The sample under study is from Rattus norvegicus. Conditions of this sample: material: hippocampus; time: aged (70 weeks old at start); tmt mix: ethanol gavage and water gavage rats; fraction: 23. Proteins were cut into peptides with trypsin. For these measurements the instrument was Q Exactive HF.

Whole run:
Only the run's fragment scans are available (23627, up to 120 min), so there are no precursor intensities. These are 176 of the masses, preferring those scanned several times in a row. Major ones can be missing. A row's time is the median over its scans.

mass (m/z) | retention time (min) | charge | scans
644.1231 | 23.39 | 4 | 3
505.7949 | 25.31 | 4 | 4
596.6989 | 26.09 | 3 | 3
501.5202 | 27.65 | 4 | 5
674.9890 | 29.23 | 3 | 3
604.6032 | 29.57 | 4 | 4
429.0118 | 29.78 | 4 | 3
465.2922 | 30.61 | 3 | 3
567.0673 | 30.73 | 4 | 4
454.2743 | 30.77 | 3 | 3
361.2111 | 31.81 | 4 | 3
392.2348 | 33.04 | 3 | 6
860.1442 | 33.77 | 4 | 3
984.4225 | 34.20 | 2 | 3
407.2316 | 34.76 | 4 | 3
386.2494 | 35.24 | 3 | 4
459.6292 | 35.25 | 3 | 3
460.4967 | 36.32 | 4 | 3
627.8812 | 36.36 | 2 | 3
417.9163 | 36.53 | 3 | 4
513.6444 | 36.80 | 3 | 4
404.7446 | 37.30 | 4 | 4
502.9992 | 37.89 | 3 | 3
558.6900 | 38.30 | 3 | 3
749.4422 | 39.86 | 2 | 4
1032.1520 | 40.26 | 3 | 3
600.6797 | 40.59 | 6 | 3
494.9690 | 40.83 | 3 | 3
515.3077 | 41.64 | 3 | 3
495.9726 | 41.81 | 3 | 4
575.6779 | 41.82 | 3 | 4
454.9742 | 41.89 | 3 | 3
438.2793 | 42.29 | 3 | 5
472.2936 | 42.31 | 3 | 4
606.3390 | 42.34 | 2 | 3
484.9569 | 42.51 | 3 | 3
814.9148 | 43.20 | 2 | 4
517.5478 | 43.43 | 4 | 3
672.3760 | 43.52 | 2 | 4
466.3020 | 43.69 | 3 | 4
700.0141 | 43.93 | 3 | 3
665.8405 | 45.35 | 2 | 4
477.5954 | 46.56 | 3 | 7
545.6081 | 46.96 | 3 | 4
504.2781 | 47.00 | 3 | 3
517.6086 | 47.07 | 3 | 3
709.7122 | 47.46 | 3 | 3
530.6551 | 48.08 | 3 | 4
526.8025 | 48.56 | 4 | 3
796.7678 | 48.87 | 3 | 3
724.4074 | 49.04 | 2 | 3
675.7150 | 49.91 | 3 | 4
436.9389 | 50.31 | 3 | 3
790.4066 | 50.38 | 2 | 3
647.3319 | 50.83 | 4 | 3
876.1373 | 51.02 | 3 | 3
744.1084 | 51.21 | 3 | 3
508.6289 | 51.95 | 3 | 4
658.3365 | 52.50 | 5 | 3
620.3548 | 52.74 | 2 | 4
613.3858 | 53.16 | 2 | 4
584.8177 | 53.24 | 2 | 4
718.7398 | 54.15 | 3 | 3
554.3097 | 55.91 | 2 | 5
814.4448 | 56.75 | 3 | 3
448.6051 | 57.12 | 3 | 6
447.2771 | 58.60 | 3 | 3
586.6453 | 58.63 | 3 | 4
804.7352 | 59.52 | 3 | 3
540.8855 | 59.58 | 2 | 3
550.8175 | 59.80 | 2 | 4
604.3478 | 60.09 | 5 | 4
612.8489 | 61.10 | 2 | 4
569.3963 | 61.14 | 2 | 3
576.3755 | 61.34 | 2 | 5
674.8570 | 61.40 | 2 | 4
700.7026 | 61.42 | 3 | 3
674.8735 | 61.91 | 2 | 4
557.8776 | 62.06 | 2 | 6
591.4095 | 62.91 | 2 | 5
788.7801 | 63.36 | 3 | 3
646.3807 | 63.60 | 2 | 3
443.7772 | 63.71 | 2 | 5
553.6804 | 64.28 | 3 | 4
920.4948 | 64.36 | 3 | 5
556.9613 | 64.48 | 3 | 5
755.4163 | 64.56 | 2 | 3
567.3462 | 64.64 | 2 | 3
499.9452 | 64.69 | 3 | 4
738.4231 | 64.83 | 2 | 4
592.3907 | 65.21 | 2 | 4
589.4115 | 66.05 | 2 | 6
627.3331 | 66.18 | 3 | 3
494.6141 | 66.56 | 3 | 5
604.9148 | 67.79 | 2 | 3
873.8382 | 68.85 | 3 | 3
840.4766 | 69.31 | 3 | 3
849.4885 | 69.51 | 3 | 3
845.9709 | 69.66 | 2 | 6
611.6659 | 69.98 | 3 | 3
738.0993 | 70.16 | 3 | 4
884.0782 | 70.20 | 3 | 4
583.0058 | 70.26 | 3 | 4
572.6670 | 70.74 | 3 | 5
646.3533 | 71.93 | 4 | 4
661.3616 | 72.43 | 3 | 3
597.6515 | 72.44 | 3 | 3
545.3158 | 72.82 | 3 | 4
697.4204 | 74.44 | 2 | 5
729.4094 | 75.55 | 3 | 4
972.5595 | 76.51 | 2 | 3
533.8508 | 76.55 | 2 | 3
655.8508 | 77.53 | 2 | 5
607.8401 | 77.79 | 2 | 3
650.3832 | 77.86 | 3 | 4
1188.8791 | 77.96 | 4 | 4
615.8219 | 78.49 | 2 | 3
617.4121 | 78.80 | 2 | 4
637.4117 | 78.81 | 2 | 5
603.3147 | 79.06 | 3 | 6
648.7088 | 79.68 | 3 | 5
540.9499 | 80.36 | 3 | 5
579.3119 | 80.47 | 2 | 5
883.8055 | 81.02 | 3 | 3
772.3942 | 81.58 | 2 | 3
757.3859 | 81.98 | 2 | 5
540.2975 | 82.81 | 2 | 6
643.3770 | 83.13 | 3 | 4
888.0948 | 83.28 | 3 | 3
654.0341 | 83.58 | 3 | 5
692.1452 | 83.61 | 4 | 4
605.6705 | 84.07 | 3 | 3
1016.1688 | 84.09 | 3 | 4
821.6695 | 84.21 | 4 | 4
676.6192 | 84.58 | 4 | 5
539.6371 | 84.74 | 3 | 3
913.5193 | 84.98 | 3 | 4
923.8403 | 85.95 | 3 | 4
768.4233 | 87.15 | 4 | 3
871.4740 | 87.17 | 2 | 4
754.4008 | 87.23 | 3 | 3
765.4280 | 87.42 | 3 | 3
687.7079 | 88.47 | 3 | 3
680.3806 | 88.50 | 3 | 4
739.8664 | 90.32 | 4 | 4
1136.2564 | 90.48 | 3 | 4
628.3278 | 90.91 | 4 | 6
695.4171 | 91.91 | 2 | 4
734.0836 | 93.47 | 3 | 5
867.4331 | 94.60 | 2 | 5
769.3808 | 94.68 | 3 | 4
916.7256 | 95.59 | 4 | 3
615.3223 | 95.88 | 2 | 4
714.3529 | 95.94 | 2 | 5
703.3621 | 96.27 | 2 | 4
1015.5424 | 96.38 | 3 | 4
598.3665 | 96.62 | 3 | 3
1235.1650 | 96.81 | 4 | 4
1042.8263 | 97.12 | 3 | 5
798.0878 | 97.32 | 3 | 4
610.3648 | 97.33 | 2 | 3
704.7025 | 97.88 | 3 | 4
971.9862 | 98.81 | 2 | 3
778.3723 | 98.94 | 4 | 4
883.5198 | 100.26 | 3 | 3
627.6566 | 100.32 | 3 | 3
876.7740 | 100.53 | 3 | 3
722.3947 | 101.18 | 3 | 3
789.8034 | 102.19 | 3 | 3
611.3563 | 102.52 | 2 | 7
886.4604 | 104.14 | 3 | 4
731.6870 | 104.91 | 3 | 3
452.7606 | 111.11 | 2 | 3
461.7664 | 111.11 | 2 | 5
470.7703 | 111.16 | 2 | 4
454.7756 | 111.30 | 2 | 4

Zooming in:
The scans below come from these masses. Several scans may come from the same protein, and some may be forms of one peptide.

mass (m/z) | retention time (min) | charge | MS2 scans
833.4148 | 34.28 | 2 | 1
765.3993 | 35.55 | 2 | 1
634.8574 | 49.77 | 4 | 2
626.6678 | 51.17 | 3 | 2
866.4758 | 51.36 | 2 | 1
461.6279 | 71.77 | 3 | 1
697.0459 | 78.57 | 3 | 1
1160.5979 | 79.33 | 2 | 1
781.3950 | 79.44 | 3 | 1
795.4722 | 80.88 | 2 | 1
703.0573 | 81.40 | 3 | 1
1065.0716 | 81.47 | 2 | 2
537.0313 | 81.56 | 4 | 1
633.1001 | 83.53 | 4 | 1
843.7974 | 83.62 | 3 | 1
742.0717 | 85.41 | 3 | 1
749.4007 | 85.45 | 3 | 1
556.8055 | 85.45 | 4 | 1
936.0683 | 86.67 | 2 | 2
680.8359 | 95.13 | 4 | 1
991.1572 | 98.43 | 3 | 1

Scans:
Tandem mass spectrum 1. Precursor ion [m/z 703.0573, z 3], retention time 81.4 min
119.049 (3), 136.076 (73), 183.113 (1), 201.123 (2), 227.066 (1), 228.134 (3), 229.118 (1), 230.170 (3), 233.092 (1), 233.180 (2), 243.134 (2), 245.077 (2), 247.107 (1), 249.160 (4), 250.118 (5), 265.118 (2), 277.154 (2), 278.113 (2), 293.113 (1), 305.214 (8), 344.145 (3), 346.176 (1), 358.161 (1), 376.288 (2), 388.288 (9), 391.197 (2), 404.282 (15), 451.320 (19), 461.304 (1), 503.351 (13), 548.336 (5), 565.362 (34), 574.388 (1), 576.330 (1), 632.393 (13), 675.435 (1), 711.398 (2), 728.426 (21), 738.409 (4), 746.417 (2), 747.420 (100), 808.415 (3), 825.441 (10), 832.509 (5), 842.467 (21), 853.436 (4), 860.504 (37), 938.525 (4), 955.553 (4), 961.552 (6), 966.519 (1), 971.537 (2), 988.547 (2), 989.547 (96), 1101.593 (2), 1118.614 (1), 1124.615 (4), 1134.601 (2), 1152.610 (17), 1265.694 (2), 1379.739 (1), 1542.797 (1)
Peak labels: 451.32 y1+; 565.36 y2+; 728.43 y3+; 842.47 y4+; 955.55 y5+; 1118.61 y6+; 404.28 b1+; 503.35 b2+; 632.39 b3+; 747.42 b4+; 860.50 b5+; 989.55 b6+; 1152.61 b7+; 1265.69 b8+; 1379.74 b9+; 1542.80 b10+; 548.34 y2-NH3+; 711.40 y3-NH3+; 825.44 y4-NH3+; 938.53 y5-NH3+; 1101.59 y6-NH3+; 971.54 b6-H2O+; 1134.60 b7-H2O+; 376.29 a1+; 832.51 a5+; 961.55 a6+; 1124.62 a7+; 201.12 internal VE-CO; 227.07 internal ED-H2O; 228.13 internal LN; 229.12 internal VE; 243.13 internal IE; 245.08 internal ED; 249.16 internal YL-CO; 250.12 internal NY-CO; 265.12 internal EY-CO; 277.15 internal YL; 278.11 internal NY; 293.11 internal EY; 344.15 internal VED; 358.16 internal EDI; 391.20 internal YLN; 136.08 imm(Y); 305.21 whole tag
Best match: [TMTpro]-VVEDIEYLNYNK[TMTpro] 99%
From: NADH dehydrogenase [ubiquinone] 1 alpha subcomplex subunit 10, mitochondrial (Ndufa10, Q561S0)

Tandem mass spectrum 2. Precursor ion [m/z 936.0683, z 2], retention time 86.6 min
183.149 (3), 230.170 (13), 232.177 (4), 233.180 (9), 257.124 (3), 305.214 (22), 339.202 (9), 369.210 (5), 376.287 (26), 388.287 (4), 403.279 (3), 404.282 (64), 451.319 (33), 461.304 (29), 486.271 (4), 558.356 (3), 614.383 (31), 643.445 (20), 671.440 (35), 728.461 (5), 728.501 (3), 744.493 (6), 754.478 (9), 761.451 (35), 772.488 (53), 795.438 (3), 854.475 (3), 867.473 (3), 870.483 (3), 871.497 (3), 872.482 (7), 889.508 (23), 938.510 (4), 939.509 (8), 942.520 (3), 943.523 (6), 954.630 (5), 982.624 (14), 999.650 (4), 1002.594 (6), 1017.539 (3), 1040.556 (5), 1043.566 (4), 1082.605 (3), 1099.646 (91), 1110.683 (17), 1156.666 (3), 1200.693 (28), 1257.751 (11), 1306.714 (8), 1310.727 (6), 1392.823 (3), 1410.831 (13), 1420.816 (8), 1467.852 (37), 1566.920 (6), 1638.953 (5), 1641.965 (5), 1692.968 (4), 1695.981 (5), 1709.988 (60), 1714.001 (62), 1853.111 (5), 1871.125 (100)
Peak labels: 451.32 y1+; 614.38 y2+; 761.45 y3+; 889.51 y4+; 1002.59 y5+; 1099.65 y6+; 1200.69 y7+; 1410.83 y9+; 1467.85 y10+; 404.28 b1+; 461.30 b2+; 558.36 b3+; 671.44 b4+; 772.49 b5+; 982.62 b7+; 1110.68 b8+; 1257.75 b9+; 1420.82 b10+; 871.50 y4-H2O+; 872.48 y4-NH3+; 1392.82 y9-H2O+; 754.48 b5-H2O+; 376.29 a1+; 643.45 a4+; 744.49 a5+; 954.63 a7+; 1871.13 p+; 339.20 internal PLQ; 369.21 internal GPIT; 486.27 internal PLQF; 305.21 whole tag
Best match: [TMTpro]-VGPITPLQFYK[TMTpro] 99%
From: Bleomycin hydrolase (Blmh, P70645)

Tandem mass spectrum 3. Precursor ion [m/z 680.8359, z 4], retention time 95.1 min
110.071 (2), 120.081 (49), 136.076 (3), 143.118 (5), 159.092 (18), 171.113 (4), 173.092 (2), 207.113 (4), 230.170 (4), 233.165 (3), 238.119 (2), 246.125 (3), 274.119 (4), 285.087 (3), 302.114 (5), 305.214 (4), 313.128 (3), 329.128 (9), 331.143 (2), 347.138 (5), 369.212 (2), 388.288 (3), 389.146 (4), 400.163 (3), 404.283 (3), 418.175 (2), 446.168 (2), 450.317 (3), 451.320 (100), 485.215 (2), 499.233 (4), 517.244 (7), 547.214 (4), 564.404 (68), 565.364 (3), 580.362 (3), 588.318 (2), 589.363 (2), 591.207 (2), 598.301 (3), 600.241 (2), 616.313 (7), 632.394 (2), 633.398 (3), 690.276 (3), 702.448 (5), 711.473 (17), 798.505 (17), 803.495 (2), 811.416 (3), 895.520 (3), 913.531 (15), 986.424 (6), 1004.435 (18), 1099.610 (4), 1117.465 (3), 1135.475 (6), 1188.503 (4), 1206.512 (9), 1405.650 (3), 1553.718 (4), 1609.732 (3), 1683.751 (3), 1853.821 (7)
Peak labels: 451.32 y1+; 564.40 y2+; 711.47 y3+; 798.51 y4+; 913.53 y5+; 1099.61 y6+; 347.14 b3+; 517.24 b5+; 616.31 b6+; 1004.44 b10+; 1135.48 b11+; 1206.51 b12+; 895.52 y5-H2O+; 329.13 b3-H2O+; 499.23 b5-H2O+; 598.30 b6-H2O+; 986.42 b10-H2O+; 1117.47 b11-H2O+; 1188.50 b12-H2O+; 588.32 a6+; 143.12 internal LG-CO; 171.11 internal LG; 173.09 internal AT; 246.13 internal C[Carbamidomethyl]L-CO; 274.12 internal C[Carbamidomethyl]L; 302.11 internal WD; 331.14 internal C[Carbamidomethyl]LG; 389.15 internal SWD; 418.18 internal SC[Carbamidomethyl]LG; 446.17 internal GSWD; 120.08 imm(F); 159.09 imm(W); 305.21 whole tag
Best match: VSC[Carbamidomethyl]LGVTDDGMAVATGSWDSFLK[TMTpro] 99%
From: Guanine nucleotide-binding protein G(I)/G(S)/G(T) subunit beta-1 (Gnb1, P54311) (or a close relative)

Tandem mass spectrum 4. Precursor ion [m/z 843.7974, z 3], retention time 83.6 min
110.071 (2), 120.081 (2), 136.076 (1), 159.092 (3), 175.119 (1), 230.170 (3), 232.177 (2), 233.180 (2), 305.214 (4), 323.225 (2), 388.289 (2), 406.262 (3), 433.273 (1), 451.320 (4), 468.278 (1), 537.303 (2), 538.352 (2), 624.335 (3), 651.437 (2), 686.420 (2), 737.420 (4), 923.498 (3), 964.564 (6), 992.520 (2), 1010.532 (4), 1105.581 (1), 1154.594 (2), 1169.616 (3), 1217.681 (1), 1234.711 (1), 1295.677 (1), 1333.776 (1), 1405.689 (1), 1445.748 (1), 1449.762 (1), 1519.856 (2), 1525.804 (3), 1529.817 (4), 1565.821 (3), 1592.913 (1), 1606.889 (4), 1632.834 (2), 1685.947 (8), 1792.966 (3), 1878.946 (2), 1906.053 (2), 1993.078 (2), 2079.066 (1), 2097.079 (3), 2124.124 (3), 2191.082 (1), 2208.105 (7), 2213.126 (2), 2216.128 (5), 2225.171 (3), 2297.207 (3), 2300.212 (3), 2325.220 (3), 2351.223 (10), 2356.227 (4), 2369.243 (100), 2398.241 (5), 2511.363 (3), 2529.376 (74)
Peak labels: 451.32 y1+; 538.35 y2+; 651.44 y3+; 964.56 y6+; 1234.71 y8+; 1333.78 y9+; 1519.86 y10+; 1606.89 y11+; 1792.97 y12+; 1906.05 y13+; 1993.08 y14+; 2124.12 y15+; 406.26 b1+; 537.30 b2+; 624.34 b3+; 737.42 b4+; 923.50 b5+; 1010.53 b6+; 1295.68 b8+; 1565.82 b10+; 1878.95 b13+; 2079.07 b15+; 1217.68 y8-NH3+; 992.52 b6-H2O+; 2529.38 p+; 159.09 imm(W); 305.21 whole tag
Best match: [TMTpro]-TMSLWSWVNRPSELSK[TMTpro] 99%
From: Myotubularin-related protein 9 (Mtmr9, A6K6G4)

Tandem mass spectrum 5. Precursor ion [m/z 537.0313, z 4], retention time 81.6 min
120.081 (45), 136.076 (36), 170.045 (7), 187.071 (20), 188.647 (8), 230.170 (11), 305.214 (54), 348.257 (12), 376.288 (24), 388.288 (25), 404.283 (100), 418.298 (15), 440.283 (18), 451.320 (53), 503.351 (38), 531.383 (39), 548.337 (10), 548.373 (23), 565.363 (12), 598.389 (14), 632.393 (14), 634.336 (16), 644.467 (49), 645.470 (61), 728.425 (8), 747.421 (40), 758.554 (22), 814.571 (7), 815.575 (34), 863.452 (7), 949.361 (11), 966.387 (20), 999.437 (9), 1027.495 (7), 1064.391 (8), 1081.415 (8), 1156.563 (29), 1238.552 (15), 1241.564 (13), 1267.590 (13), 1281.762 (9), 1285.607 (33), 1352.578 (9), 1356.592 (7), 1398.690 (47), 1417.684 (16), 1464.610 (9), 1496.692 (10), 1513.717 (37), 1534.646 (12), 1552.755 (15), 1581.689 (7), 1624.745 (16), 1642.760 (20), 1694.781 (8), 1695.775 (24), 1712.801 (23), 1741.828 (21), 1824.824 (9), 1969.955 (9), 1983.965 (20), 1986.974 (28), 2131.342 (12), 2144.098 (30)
Relative to scan 1, the neutral mass is about 37.95 Da heavier. Recurring here: that scan's b1+, b2+, b3+, b4+, y1+, y2+ and y3+. Moved by the same mass: scan 1's b6+ to 1027.50, b9+ to 1417.68.
Peak labels: 451.32 y1+; 565.36 y2+; 728.43 y3+; 1285.61 y7+; 1398.69 y8+; 1513.72 y9+; 1642.76 y10+; 1741.83 y11+; 404.28 b1+; 503.35 b2+; 632.39 b3+; 747.42 b4+; 1027.50 b6+; 1417.68 b9+; 1694.78 b11+; 548.34 y2-NH3+; 1267.59 y7-H2O+; 1496.69 y9-NH3+; 1624.75 y10-H2O+; 376.29 a1+; 136.08 imm(Y); 305.21 whole tag
Best match: [TMTpro]-VVEDIEYLNYNK[TMTpro] plus a calcium ion in place of two protons (+37.947 Da), site not determined 90%
From: NADH dehydrogenase [ubiquinone] 1 alpha subcomplex subunit 10, mitochondrial (Ndufa10, Q561S0)

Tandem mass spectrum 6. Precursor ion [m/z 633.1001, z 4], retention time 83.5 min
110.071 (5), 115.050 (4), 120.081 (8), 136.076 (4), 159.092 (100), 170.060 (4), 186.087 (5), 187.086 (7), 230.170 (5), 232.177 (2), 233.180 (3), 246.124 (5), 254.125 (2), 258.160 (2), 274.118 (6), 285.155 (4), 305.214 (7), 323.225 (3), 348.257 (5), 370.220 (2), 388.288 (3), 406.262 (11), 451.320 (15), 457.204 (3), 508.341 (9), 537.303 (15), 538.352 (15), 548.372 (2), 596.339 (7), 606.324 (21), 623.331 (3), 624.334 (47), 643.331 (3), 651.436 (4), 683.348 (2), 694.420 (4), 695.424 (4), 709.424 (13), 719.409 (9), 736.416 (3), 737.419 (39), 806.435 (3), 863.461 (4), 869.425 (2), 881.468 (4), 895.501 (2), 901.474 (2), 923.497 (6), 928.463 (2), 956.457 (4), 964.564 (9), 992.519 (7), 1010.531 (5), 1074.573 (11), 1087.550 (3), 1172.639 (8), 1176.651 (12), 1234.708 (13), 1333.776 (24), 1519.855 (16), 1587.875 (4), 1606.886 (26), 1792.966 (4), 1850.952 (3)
Same neutral mass as scan 4, at another charge and at about the same time. Recurring here: scan 4's y2+, y3+, y6+, y8+, y9+, y10+, y11+ and y12+.
Peak labels: 451.32 y1+; 538.35 y2+; 651.44 y3+; 964.56 y6+; 1234.71 y8+; 1333.78 y9+; 1519.86 y10+; 1606.89 y11+; 1792.97 y12+; 406.26 b1+; 537.30 b2+; 624.33 b3+; 737.42 b4+; 923.50 b5+; 1010.53 b6+; 606.32 b3-H2O+; 719.41 b4-H2O+; 992.52 b6-H2O+; 596.34 a3+; 709.42 a4+; 895.50 a5+; 246.12 internal WS-CO; 274.12 internal WS; 370.22 internal VNR; 159.09 imm(W); 305.21 whole tag
Best match: [TMTpro]-TMSLWSWVNRPSELSK[TMTpro] 99%
From: Myotubularin-related protein 9 (Mtmr9, A6K6G4)

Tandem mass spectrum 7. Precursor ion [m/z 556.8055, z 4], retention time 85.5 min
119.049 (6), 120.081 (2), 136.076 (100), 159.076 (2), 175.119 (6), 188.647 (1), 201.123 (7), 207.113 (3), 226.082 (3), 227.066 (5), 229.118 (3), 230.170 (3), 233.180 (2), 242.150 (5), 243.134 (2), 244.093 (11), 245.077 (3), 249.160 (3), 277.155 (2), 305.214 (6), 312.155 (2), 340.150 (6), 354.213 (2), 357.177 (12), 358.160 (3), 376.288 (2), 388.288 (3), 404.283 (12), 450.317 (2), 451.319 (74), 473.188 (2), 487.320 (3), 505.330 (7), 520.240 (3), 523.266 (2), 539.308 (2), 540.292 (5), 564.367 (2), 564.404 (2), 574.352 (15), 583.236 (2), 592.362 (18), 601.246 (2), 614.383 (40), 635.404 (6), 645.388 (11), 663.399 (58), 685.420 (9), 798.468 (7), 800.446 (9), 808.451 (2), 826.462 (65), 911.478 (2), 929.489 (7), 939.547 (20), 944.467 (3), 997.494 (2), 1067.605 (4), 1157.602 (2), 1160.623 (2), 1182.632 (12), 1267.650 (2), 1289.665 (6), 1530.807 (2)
Peak labels: 451.32 y1+; 614.38 y2+; 685.42 y3+; 800.45 y4+; 929.49 y5+; 1157.60 y7+; 404.28 b1+; 505.33 b2+; 592.36 b3+; 663.40 b4+; 826.46 b5+; 939.55 b6+; 1067.61 b7+; 1182.63 b8+; 911.48 y5-H2O+; 1267.65 y8-H2O+; 487.32 b2-H2O+; 574.35 b3-H2O+; 645.39 b4-H2O+; 808.45 b5-H2O+; 376.29 a1+; 564.37 a3+; 635.40 a4+; 798.47 a5+; 159.08 internal SA; 201.12 internal DI-CO; 227.07 internal ED-H2O; 229.12 internal DI; 242.15 internal LQ; 243.13 internal IE; 244.09 internal QD; 245.08 internal ED; 249.16 internal YL-CO; 277.16 internal YL; 340.15 internal DIE-H2O; 357.18 internal LQD; 358.16 internal DIE; 473.19 internal DIED; 520.24 internal YLQD; 136.08 imm(Y); 305.21 whole tag
Best match: [TMTpro]-VTSAYLQDIEDAYK[TMTpro] 99%
From: NADH dehydrogenase [ubiquinone] 1 alpha subcomplex subunit 10, mitochondrial (Ndufa10, Q561S0)

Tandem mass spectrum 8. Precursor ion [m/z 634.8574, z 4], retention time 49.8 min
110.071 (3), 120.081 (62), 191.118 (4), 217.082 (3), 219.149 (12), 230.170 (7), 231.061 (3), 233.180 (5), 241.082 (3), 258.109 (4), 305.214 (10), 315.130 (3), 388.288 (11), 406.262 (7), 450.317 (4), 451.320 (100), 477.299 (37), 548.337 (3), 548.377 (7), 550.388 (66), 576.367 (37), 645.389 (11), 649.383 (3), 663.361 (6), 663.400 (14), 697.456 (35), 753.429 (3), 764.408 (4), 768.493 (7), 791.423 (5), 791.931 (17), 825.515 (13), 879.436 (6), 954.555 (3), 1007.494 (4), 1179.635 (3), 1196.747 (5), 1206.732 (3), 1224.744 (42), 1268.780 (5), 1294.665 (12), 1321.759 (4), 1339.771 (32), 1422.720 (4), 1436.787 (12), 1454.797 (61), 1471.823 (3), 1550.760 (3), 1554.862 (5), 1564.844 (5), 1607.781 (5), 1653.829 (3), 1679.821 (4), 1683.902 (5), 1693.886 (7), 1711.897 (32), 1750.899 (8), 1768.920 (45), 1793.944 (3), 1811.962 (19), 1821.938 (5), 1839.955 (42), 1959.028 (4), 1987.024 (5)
Peak labels: 451.32 y1+; 550.39 y2+; 697.46 y3+; 768.49 y4+; 825.52 y5+; 954.56 y6+; 406.26 b1+; 477.30 b2+; 576.37 b3+; 663.40 b4+; 1224.74 b6+; 1339.77 b7+; 1454.80 b8+; 791.93 b9++; 1711.90 b10+; 1768.92 b11+; 1839.96 b12+; 1987.02 b13+; 1179.64 y8-H2O+; 1294.67 y9-H2O+; 645.39 b4-H2O+; 1206.73 b6-H2O+; 1321.76 b7-H2O+; 1436.79 b8-H2O+; 1564.84 b9-H2O+; 1693.89 b10-H2O+; 1750.90 b11-H2O+; 1821.94 b12-H2O+; 548.38 a3+; 1196.75 a6+; 1683.90 a10+; 1811.96 a12+; 1959.03 a13+; 217.08 internal SE; 231.06 internal DD; 258.11 internal QE; 315.13 internal QEG; 548.34 internal K[TMTpro]D; 649.38 internal SEK[TMTpro]; 663.36 internal K[TMTpro]DD; 764.41 internal SEK[TMTpro]D; 791.42 internal K[TMTpro]DDQ; 120.08 imm(F); 305.21 whole tag
Best match: [TMTpro]-TAVSEK[TMTpro]DDQEGAFVK[TMTpro] 99%
From: Bleomycin hydrolase (Blmh, P70645)

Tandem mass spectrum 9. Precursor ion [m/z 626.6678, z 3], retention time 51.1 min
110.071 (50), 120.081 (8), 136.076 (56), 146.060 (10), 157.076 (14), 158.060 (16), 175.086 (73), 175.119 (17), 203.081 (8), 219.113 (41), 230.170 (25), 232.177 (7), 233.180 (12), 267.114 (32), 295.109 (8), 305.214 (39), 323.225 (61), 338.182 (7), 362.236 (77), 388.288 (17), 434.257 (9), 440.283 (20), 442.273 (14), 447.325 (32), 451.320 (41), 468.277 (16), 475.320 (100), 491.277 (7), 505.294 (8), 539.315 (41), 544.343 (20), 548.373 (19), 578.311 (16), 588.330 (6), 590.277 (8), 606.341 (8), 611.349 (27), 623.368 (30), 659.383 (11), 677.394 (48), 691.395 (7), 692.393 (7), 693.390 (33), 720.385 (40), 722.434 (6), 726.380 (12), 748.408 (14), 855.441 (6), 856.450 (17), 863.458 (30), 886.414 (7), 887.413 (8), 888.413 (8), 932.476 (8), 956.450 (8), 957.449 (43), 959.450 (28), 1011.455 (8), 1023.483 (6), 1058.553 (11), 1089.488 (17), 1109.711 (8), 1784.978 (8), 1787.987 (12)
Peak labels: 451.32 y1+; 623.37 y3+; 722.43 y4+; 468.28 b1+; 539.32 b2+; 693.39 b4+; 856.45 b5+; 606.34 y3-NH3+; 440.28 a1+; 136.08 imm(Y); 305.21 whole tag
Best match: [TMTpro]-YAPGYNADVGDK[TMTpro] 99%
From: NADH dehydrogenase [ubiquinone] 1 alpha subcomplex subunit 10, mitochondrial (Ndufa10, Q561S0)

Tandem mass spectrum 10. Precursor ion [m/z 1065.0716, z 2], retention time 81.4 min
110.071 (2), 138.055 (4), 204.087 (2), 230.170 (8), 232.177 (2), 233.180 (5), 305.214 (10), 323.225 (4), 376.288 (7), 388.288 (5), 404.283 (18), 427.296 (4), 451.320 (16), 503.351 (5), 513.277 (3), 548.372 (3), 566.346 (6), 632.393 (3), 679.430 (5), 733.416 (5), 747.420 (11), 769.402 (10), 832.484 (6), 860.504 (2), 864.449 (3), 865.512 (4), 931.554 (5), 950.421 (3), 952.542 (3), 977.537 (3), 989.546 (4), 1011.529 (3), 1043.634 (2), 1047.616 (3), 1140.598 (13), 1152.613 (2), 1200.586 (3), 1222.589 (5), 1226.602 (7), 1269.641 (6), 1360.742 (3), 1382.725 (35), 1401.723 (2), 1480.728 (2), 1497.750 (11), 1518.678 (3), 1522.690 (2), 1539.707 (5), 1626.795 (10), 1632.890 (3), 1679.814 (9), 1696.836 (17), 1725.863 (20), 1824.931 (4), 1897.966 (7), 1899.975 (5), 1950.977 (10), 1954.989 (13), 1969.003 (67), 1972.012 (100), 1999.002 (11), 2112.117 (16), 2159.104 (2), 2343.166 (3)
Peak labels: -
Best match: not identified

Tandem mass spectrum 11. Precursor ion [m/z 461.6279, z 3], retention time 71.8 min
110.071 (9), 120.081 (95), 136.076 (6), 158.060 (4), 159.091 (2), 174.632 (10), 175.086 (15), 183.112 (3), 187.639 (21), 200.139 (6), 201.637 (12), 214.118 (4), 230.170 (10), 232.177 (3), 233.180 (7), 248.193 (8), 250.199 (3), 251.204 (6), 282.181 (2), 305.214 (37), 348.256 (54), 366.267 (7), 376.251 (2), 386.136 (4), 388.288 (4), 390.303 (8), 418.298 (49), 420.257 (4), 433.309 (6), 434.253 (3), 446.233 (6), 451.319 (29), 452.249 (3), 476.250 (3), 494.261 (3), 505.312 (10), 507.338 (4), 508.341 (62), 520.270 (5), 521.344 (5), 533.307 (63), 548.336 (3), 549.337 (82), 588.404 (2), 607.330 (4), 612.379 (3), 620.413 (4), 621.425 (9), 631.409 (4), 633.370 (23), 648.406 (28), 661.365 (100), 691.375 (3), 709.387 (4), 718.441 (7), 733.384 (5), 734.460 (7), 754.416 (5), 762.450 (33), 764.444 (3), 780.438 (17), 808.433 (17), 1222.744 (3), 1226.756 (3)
Peak labels: 451.32 y1+; 508.34 y2+; 621.43 y3+; 418.30 b1+; 549.34 b2+; 648.41 b3+; 762.45 b4+; 433.31 y1-H2O+; 718.44 y4-NH3+; 390.30 a1+; 521.34 a2+; 620.41 a3+; 734.46 a4+; 305.21 whole tag
Best match: [TMTpro]-LMVNLGK[TMTpro] 98%
From: Neurexin-3 (Nrxn3, A0A8I6GKL9)

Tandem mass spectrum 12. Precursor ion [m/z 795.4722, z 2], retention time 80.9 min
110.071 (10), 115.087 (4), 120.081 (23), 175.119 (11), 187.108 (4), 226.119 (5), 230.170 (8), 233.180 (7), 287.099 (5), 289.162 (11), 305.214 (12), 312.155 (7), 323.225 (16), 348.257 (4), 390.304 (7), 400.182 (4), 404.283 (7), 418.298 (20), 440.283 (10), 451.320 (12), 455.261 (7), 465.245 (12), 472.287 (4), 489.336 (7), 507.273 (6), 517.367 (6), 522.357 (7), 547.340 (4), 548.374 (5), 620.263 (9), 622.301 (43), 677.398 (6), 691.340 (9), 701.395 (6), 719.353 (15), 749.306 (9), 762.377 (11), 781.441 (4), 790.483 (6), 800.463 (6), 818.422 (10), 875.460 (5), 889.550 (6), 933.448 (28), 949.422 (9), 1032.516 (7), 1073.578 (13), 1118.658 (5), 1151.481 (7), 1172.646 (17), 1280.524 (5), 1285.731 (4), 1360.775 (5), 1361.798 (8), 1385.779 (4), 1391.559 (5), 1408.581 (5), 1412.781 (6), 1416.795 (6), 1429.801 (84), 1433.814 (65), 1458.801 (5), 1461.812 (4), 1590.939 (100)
Peak labels: 175.12 y1+; 472.29 y4+; 701.40 y7+; 800.46 y8+; 1073.58 y10+; 1172.65 y11+; 418.30 b1+; 517.37 b2+; 677.40 b3+; 790.48 b4+; 889.55 b5+; 1118.66 b8+; 455.26 y4-NH3+; 390.30 a1+; 305.21 whole tag
Best match: [TMTpro]-LVC[Carbamidomethyl]LVTGAPSIR 99%
From: Aspartate--tRNA ligase, mitochondrial (Dars2, Q3KRD0)

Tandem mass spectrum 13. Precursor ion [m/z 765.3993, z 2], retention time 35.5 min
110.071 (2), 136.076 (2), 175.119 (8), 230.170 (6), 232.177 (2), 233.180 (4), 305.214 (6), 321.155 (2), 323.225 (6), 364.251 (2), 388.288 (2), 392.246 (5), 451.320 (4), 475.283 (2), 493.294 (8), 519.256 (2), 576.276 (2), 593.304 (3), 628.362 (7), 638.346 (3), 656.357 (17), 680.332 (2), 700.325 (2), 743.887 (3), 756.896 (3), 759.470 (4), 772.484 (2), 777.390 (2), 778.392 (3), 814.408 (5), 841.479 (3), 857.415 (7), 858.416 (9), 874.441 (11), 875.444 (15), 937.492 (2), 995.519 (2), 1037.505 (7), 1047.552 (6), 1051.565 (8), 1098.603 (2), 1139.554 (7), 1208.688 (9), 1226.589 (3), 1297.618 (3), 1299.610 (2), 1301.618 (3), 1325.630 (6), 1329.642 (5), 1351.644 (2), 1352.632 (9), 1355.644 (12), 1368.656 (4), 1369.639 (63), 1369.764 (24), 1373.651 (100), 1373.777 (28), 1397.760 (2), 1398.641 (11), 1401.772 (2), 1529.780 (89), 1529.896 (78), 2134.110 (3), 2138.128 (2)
Peak labels: 175.12 y1+; 593.30 y5+; 680.33 y6+; 777.39 y7+; 874.44 y8+; 1037.51 y9+; 519.26 y9++; 392.25 b1+; 493.29 b2+; 656.36 b3+; 937.49 b6+; 321.16 y2-NH3+; 576.28 y5-NH3+; 857.42 y8-NH3+; 475.28 b2-H2O+; 638.35 b3-H2O+; 364.25 a1+; 628.36 a3+; 136.08 imm(Y); 305.21 whole tag
Best match: [TMTpro]-STYPPSGPTYR 90%
From: Acid ceramidase (Asah1, Q6P7S1)

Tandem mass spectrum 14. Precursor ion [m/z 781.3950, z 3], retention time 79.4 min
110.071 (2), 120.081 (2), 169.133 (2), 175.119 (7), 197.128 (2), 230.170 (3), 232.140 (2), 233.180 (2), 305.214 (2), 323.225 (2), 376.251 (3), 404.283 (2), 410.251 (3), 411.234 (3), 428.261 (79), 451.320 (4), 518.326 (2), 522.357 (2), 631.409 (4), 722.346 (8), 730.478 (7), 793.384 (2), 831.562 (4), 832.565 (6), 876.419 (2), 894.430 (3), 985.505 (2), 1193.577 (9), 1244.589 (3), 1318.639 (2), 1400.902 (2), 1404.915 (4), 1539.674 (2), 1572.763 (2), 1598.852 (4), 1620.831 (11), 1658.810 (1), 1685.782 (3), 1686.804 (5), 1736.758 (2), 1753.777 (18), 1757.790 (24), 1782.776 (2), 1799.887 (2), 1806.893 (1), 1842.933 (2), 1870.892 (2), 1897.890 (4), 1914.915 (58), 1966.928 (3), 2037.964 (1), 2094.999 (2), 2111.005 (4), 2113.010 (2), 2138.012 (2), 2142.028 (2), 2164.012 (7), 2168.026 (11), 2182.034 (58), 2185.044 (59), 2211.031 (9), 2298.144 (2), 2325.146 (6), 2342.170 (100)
Peak labels: -
Best match: none found

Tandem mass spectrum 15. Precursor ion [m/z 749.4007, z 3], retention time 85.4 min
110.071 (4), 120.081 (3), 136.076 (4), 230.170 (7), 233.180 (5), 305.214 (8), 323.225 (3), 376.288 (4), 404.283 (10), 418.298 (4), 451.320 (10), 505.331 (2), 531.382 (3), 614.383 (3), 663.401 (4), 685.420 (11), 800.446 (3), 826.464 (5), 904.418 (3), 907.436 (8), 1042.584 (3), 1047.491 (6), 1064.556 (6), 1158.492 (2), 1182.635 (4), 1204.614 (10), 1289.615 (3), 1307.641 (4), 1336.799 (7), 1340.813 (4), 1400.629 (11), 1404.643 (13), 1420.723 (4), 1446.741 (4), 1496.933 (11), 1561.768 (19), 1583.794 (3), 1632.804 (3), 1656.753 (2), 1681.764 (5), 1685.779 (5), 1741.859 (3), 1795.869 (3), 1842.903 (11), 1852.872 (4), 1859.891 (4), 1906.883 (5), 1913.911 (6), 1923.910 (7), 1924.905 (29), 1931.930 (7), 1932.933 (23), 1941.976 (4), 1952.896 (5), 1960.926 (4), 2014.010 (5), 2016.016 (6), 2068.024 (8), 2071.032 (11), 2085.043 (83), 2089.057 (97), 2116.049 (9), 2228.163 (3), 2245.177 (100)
Against scan 7, the neutral mass is about 21.99 Da heavier. Recurring here: scan 7's b1+, b2+, b4+, b5+, y1+, y2+, y3+ and y4+. Shifted by that mass: that scan's b8+ to 1204.61.
Peak labels: 451.32 y1+; 614.38 y2+; 685.42 y3+; 800.45 y4+; 1307.64 y8+; 1420.72 y9+; 1583.79 y10+; 1741.86 y12+; 1842.90 y13+; 404.28 b1+; 505.33 b2+; 663.40 b4+; 826.46 b5+; 1204.61 b8+; 1446.74 b10+; 1561.77 b11+; 1632.80 b12+; 1795.87 b13+; 376.29 a1+; 136.08 imm(Y); 305.21 whole tag
Best match: [TMTpro]-VTSAYLQDIEDAYK[TMTpro] + a sodium ion in place of a proton (+21.982 Da) (site open) 90%
From: NADH dehydrogenase [ubiquinone] 1 alpha subcomplex subunit 10, mitochondrial (Ndufa10, Q561S0)

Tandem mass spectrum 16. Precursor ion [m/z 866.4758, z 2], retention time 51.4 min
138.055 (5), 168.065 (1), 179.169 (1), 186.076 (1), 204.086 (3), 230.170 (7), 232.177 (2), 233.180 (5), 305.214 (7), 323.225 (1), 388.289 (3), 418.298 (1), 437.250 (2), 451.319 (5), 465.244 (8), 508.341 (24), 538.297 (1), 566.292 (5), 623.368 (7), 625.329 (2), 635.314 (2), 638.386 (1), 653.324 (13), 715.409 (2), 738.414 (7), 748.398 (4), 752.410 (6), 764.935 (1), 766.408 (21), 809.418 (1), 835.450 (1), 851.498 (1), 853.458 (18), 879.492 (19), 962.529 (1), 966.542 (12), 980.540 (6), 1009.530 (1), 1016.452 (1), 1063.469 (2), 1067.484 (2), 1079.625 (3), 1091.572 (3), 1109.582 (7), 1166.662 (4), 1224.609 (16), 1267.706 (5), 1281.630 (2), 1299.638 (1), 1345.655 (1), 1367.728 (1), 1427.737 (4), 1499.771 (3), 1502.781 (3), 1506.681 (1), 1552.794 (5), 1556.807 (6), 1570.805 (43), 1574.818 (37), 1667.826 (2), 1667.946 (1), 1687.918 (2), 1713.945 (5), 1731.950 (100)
Peak labels: 451.32 y1+; 508.34 y2+; 623.37 y3+; 752.41 y4+; 853.46 y5+; 966.54 y6+; 1079.63 y7+; 1166.66 y8+; 1267.71 y9+; 465.24 b1+; 566.29 b2+; 653.32 b3+; 766.41 b4+; 879.49 b5+; 980.54 b6+; 1109.58 b7+; 1224.61 b8+; 1281.63 b9+; 835.45 y5-H2O+; 635.31 b3-H2O+; 748.40 b4-H2O+; 962.53 b6-H2O+; 1091.57 b7-H2O+; 437.25 a1+; 538.30 a2+; 625.33 a3+; 738.41 a4+; 851.50 a5+; 1731.95 p+; 305.21 whole tag
Best match: [TMTpro]-C[Carbamidomethyl]TSIITEDGK[TMTpro] 99%
From: Acid ceramidase (Asah1, Q6P7S1)

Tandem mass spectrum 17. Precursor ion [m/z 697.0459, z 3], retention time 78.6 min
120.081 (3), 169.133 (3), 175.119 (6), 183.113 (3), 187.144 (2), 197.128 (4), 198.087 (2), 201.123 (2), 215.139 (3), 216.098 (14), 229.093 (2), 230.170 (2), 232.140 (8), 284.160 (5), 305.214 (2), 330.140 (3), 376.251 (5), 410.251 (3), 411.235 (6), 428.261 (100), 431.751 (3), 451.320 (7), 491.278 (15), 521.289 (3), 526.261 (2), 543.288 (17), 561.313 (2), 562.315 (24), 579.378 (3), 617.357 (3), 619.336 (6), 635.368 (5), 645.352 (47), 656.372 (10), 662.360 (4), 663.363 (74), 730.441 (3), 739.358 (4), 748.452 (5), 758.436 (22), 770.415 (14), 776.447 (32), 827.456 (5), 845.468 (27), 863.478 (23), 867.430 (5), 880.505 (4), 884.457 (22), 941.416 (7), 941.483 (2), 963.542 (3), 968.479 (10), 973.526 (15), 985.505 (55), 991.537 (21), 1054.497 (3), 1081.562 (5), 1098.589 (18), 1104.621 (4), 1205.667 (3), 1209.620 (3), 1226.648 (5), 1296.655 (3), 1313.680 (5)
Peak labels: 175.12 y1+; 232.14 y2+; 428.26 y4+; 543.29 y5+; 656.37 y6+; 770.42 y7+; 884.46 y8+; 985.51 y9+; 1098.59 y10+; 1226.65 y11+; 1313.68 y12+; 376.25 b1+; 491.28 b2+; 562.32 b3+; 663.36 b4+; 776.45 b5+; 863.48 b6+; 991.54 b7+; 1104.62 b8+; 1205.67 b9+; 410.25 y4-H2O+; 411.24 y4-NH3+; 526.26 y5-NH3+; 867.43 y8-NH3+; 968.48 y9-NH3+; 1081.56 y10-NH3+; 1209.62 y11-NH3+; 1296.66 y12-NH3+; 645.35 b4-H2O+; 758.44 b5-H2O+; 845.47 b6-H2O+; 973.53 b7-H2O+; 635.37 a4+; 748.45 a5+; 963.54 a7+; 169.13 internal PV-CO; 183.11 internal LS-H2O; 187.14 internal TL-CO; 197.13 internal PV; 198.09 internal SQ-H2O; 201.12 internal LS; 215.14 internal TL; 216.10 internal SQ; 229.09 internal NN; 330.14 internal TNN; 305.21 whole tag
Best match: [TMTpro]-ADATLSQITNNIDPVGR 99%
From: Guanine nucleotide-binding protein G(I)/G(S)/G(T) subunit beta-1 (Gnb1, P54311)

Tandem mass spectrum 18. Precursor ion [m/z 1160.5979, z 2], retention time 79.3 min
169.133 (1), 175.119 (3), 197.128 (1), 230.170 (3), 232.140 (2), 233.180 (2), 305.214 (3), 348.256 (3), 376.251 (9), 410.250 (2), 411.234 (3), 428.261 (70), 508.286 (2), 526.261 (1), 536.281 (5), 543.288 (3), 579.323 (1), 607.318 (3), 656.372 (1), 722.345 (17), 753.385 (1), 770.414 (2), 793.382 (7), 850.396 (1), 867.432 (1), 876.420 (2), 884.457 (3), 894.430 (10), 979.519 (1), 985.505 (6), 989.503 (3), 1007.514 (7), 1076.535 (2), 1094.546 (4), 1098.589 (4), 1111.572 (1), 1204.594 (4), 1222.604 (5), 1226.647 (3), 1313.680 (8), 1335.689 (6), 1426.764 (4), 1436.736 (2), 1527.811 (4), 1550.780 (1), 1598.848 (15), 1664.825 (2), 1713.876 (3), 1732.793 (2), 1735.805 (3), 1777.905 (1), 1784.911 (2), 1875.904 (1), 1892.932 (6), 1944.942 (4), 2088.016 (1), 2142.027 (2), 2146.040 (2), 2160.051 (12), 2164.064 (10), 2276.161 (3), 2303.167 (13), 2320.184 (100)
Compared with scan 17, this peptide measures about 231.07 Da heavier. Shared peaks include that scan's y5+, y6+, y7+, y8+, y9+, y10+, y11+ and y12+. Shifted by that mass: that scan's b2+ to 722.35 (b4+ here), b3+ to 793.38 (b5+ here), b4+ to 894.43 (b6+ here), b5+ to 1007.51 (b7+ here), b6+ to 1094.55 (b8+ here).
Peak labels: 175.12 y1+; 232.14 y2+; 428.26 y4+; 543.29 y5+; 656.37 y6+; 770.41 y7+; 884.46 y8+; 985.51 y9+; 1098.59 y10+; 1226.65 y11+; 1313.68 y12+; 1426.76 y13+; 1527.81 y14+; 1598.85 y15+; 1713.88 y16+; 1784.91 y17+; 1944.94 y18+; 376.25 b1+; 536.28 b2+; 607.32 b3+; 722.35 b4+; 793.38 b5+; 894.43 b6+; 1007.51 b7+; 1094.55 b8+; 1222.60 b9+; 1335.69 b10+; 1436.74 b11+; 1550.78 b12+; 1664.83 b13+; 1777.91 b14+; 1892.93 b15+; 410.25 y4-H2O+; 411.23 y4-NH3+; 526.26 y5-NH3+; 753.39 y7-NH3+; 867.43 y8-NH3+; 876.42 b6-H2O+; 989.50 b7-H2O+; 1076.54 b8-H2O+; 1204.59 b9-H2O+; 1875.90 b15-NH3+; 348.26 a1+; 508.29 a2+; 579.32 a3+; 979.52 a7+; 2320.18 p+; 169.13 internal PV-CO; 197.13 internal PV; 305.21 whole tag
Best match: [TMTpro]-AC[Carbamidomethyl]ADATLSQITNNIDPVGR 99%
From: Guanine nucleotide-binding protein G(I)/G(S)/G(T) subunit beta-1 (Gnb1, P54311)

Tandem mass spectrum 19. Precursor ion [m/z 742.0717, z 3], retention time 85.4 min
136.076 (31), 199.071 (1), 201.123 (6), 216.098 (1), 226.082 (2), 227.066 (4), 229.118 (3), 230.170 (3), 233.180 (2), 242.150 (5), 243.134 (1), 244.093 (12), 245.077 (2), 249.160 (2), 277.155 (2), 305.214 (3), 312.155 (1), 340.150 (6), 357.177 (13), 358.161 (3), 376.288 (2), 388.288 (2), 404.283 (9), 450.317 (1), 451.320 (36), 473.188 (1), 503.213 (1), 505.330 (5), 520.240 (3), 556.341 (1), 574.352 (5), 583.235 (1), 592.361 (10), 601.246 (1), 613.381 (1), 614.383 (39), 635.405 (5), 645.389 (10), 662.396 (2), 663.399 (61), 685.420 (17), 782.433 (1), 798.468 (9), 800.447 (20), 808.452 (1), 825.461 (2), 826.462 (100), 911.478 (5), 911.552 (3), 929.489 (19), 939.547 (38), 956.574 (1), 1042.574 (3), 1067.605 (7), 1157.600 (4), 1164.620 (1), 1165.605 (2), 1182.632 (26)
The same neutral mass as scan 7, at another charge and at about the same time. Recurring here: that scan's b7+, b8+, y1+, y2+, y3+, y4+, y5+ and y7+.
Peak labels: 451.32 y1+; 614.38 y2+; 685.42 y3+; 800.45 y4+; 929.49 y5+; 1042.57 y6+; 1157.60 y7+; 404.28 b1+; 505.33 b2+; 592.36 b3+; 663.40 b4+; 826.46 b5+; 939.55 b6+; 1067.61 b7+; 1182.63 b8+; 782.43 y4-H2O+; 911.48 y5-H2O+; 574.35 b3-H2O+; 645.39 b4-H2O+; 808.45 b5-H2O+; 1164.62 b8-H2O+; 1165.61 b8-NH3+; 376.29 a1+; 635.41 a4+; 798.47 a5+; 911.55 a6+; 201.12 internal DI-CO; 216.10 internal QD-CO; 227.07 internal ED-H2O; 229.12 internal DI; 242.15 internal LQ; 243.13 internal IE; 244.09 internal QD; 245.08 internal ED; 249.16 internal YL-CO; 277.16 internal YL; 340.15 internal DIE-H2O; 357.18 internal LQD; 358.16 internal DIE; 473.19 internal DIED; 520.24 internal YLQD; 136.08 imm(Y); 305.21 whole tag
Best match: [TMTpro]-VTSAYLQDIEDAYK[TMTpro] 99%
From: NADH dehydrogenase [ubiquinone] 1 alpha subcomplex subunit 10, mitochondrial (Ndufa10, Q561S0)

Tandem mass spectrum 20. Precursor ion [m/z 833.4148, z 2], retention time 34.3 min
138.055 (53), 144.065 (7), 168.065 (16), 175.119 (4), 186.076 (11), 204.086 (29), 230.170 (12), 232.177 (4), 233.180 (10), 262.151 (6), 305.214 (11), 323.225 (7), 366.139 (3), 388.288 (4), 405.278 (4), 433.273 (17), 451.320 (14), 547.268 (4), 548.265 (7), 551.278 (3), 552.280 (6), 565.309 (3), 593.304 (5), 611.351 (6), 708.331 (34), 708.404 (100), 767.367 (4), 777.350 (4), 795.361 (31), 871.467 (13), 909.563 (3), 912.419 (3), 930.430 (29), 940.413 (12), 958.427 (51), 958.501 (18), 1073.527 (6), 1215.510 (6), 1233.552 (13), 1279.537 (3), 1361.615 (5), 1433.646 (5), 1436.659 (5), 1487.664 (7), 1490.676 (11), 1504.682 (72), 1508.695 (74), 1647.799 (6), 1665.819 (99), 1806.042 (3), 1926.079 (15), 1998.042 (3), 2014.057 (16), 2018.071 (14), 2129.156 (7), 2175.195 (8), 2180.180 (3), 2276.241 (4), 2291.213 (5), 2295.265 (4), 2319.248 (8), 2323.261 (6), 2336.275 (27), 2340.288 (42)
Peak labels: 451.32 y1+; 611.35 y2+; 708.40 y3+; 871.47 y4+; 958.50 y5+; 1073.53 y6+; 1233.55 y7+; 433.27 b1+; 593.30 b2+; 708.33 b3+; 795.36 b4+; 958.43 b5+; 1215.51 b7+; 777.35 b4-H2O+; 940.41 b5-H2O+; 405.28 a1+; 565.31 a2+; 767.37 a4+; 930.43 a5+; 1665.82 p+; 305.21 whole tag
Best match: [TMTpro]-QC[Carbamidomethyl]DSYPC[Carbamidomethyl]K[TMTpro] 99%
From: Neurexin-3 (Nrxn3, A0A8I6GKL9)

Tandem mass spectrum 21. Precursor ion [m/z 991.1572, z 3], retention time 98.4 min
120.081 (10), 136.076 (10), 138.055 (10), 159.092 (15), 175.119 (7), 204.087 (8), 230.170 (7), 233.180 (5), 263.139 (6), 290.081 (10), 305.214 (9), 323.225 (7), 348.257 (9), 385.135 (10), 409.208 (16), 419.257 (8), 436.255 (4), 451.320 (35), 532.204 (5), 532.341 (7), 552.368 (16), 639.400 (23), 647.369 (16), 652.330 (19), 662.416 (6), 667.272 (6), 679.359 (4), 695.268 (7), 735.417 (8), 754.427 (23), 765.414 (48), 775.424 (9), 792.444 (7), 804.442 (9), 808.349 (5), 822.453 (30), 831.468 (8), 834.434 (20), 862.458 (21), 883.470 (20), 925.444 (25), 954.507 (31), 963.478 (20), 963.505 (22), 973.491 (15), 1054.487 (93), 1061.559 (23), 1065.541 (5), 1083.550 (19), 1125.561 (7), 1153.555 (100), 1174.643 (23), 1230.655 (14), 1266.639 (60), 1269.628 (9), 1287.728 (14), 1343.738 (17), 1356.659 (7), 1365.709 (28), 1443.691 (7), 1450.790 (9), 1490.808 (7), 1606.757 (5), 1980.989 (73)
Peak labels: 451.32 y1+; 552.37 y2+; 639.40 y3+; 754.43 y4+; 883.47 y5+; 954.51 y6+; 1083.55 y7+; 1269.63 y8+; 1356.66 y9+; 1443.69 y10+; 1606.76 y11+; 436.26 b1+; 652.33 b3+; 765.41 b4+; 925.44 b5+; 1054.49 b6+; 1153.56 b7+; 1266.64 b8+; 1365.71 b9+; 1065.54 y7-H2O+; 1125.56 a7+; 263.14 internal VY; 290.08 internal C[Carbamidomethyl]E; 532.20 internal EIC[Carbamidomethyl]E; 136.08 imm(Y); 159.09 imm(W); 305.21 whole tag
Best match: [TMTpro]-MSEIC[Carbamidomethyl]EVLVYSSWEAEDSTK[TMTpro] 99%
From: NADH dehydrogenase [ubiquinone] 1 alpha subcomplex subunit 10, mitochondrial (Ndufa10, Q561S0)

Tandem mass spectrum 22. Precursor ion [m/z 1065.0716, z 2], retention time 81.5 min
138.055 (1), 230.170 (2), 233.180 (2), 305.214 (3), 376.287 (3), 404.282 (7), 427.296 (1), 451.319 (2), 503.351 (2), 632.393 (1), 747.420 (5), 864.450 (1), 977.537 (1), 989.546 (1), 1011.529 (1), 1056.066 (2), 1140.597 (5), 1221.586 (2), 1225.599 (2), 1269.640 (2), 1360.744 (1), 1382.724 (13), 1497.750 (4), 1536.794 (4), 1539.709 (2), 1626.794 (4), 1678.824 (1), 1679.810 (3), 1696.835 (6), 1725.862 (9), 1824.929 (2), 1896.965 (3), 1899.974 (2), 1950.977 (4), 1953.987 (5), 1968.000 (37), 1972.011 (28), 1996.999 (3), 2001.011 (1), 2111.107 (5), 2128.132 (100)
Peak labels: -
Best match: unknown

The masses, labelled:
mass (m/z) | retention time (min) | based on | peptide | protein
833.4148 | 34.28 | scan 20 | [TMTpro]-QC[Carbamidomethyl]DSYPC[Carbamidomethyl]K[TMTpro] | Nrxn3
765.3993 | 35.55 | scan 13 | [TMTpro]-STYPPSGPTYR | Asah1
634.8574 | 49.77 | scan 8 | [TMTpro]-TAVSEK[TMTpro]DDQEGAFVK[TMTpro] | Blmh
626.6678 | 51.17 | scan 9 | [TMTpro]-YAPGYNADVGDK[TMTpro] | Ndufa10
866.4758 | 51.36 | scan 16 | [TMTpro]-C[Carbamidomethyl]TSIITEDGK[TMTpro] | Asah1
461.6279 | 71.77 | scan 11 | [TMTpro]-LMVNLGK[TMTpro] | Nrxn3
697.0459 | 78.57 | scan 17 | [TMTpro]-ADATLSQITNNIDPVGR | Gnb1
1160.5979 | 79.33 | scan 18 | [TMTpro]-AC[Carbamidomethyl]ADATLSQITNNIDPVGR | Gnb1
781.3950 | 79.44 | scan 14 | unknown | -
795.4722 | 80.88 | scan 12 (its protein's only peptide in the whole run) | [TMTpro]-LVC[Carbamidomethyl]LVTGAPSIR | Dars2 (rests on one peptide)
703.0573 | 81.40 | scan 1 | [TMTpro]-VVEDIEYLNYNK[TMTpro] | Ndufa10
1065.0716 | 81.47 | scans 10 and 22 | unknown | -
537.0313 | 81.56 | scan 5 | [TMTpro]-VVEDIEYLNYNK[TMTpro] with a calcium ion in place of two protons (+37.947 Da) (unlocalised) | Ndufa10
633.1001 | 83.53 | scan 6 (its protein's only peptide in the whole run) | [TMTpro]-TMSLWSWVNRPSELSK[TMTpro] | Mtmr9 (rests on one peptide)
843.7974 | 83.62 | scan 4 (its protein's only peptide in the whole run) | [TMTpro]-TMSLWSWVNRPSELSK[TMTpro] | Mtmr9 (rests on one peptide)
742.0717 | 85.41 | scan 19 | [TMTpro]-VTSAYLQDIEDAYK[TMTpro] | Ndufa10
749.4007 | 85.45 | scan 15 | [TMTpro]-VTSAYLQDIEDAYK[TMTpro] with a sodium ion in place of a proton (+21.982 Da) (unlocalised) | Ndufa10
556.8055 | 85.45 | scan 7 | [TMTpro]-VTSAYLQDIEDAYK[TMTpro] | Ndufa10
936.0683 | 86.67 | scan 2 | [TMTpro]-VGPITPLQFYK[TMTpro] | Blmh
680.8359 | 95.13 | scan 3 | VSC[Carbamidomethyl]LGVTDDGMAVATGSWDSFLK[TMTpro] | Gnb1 (or a close relative)
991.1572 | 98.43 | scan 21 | [TMTpro]-MSEIC[Carbamidomethyl]EVLVYSSWEAEDSTK[TMTpro] | Ndufa10

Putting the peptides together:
- Scans 1, 5, 7, 9, 15, 19 and 21: 4 peptides of NADH dehydrogenase [ubiquinone] 1 alpha subcomplex subunit 10, mitochondrial (Ndufa10, Q561S0). These scans cover residues 229-242, 249-280 and 339-350 of its 355 residues.
- Scans 2 and 8: 2 peptides of Bleomycin hydrolase (Blmh, P70645). These scans cover residues 245-255 and 377-391 of its 454 residues.
- Scans 3, 17 and 18: 3 peptides of Guanine nucleotide-binding protein G(I)/G(S)/G(T) subunit beta-1 (Gnb1, P54311). These scans cover residues 24-42 and 315-337 of its 340 residues. 1 of the peptides could also come from a close relative.
- Scans 11 and 20: 2 peptides of Neurexin-3 (Nrxn3, A0A8I6GKL9). These scans cover residues 630-637 and 729-735 of its 1650 residues.
- Scans 13 and 16: 2 peptides of Acid ceramidase (Asah1, Q6P7S1). These scans cover residues 33-43 and 142-151 of its 394 residues.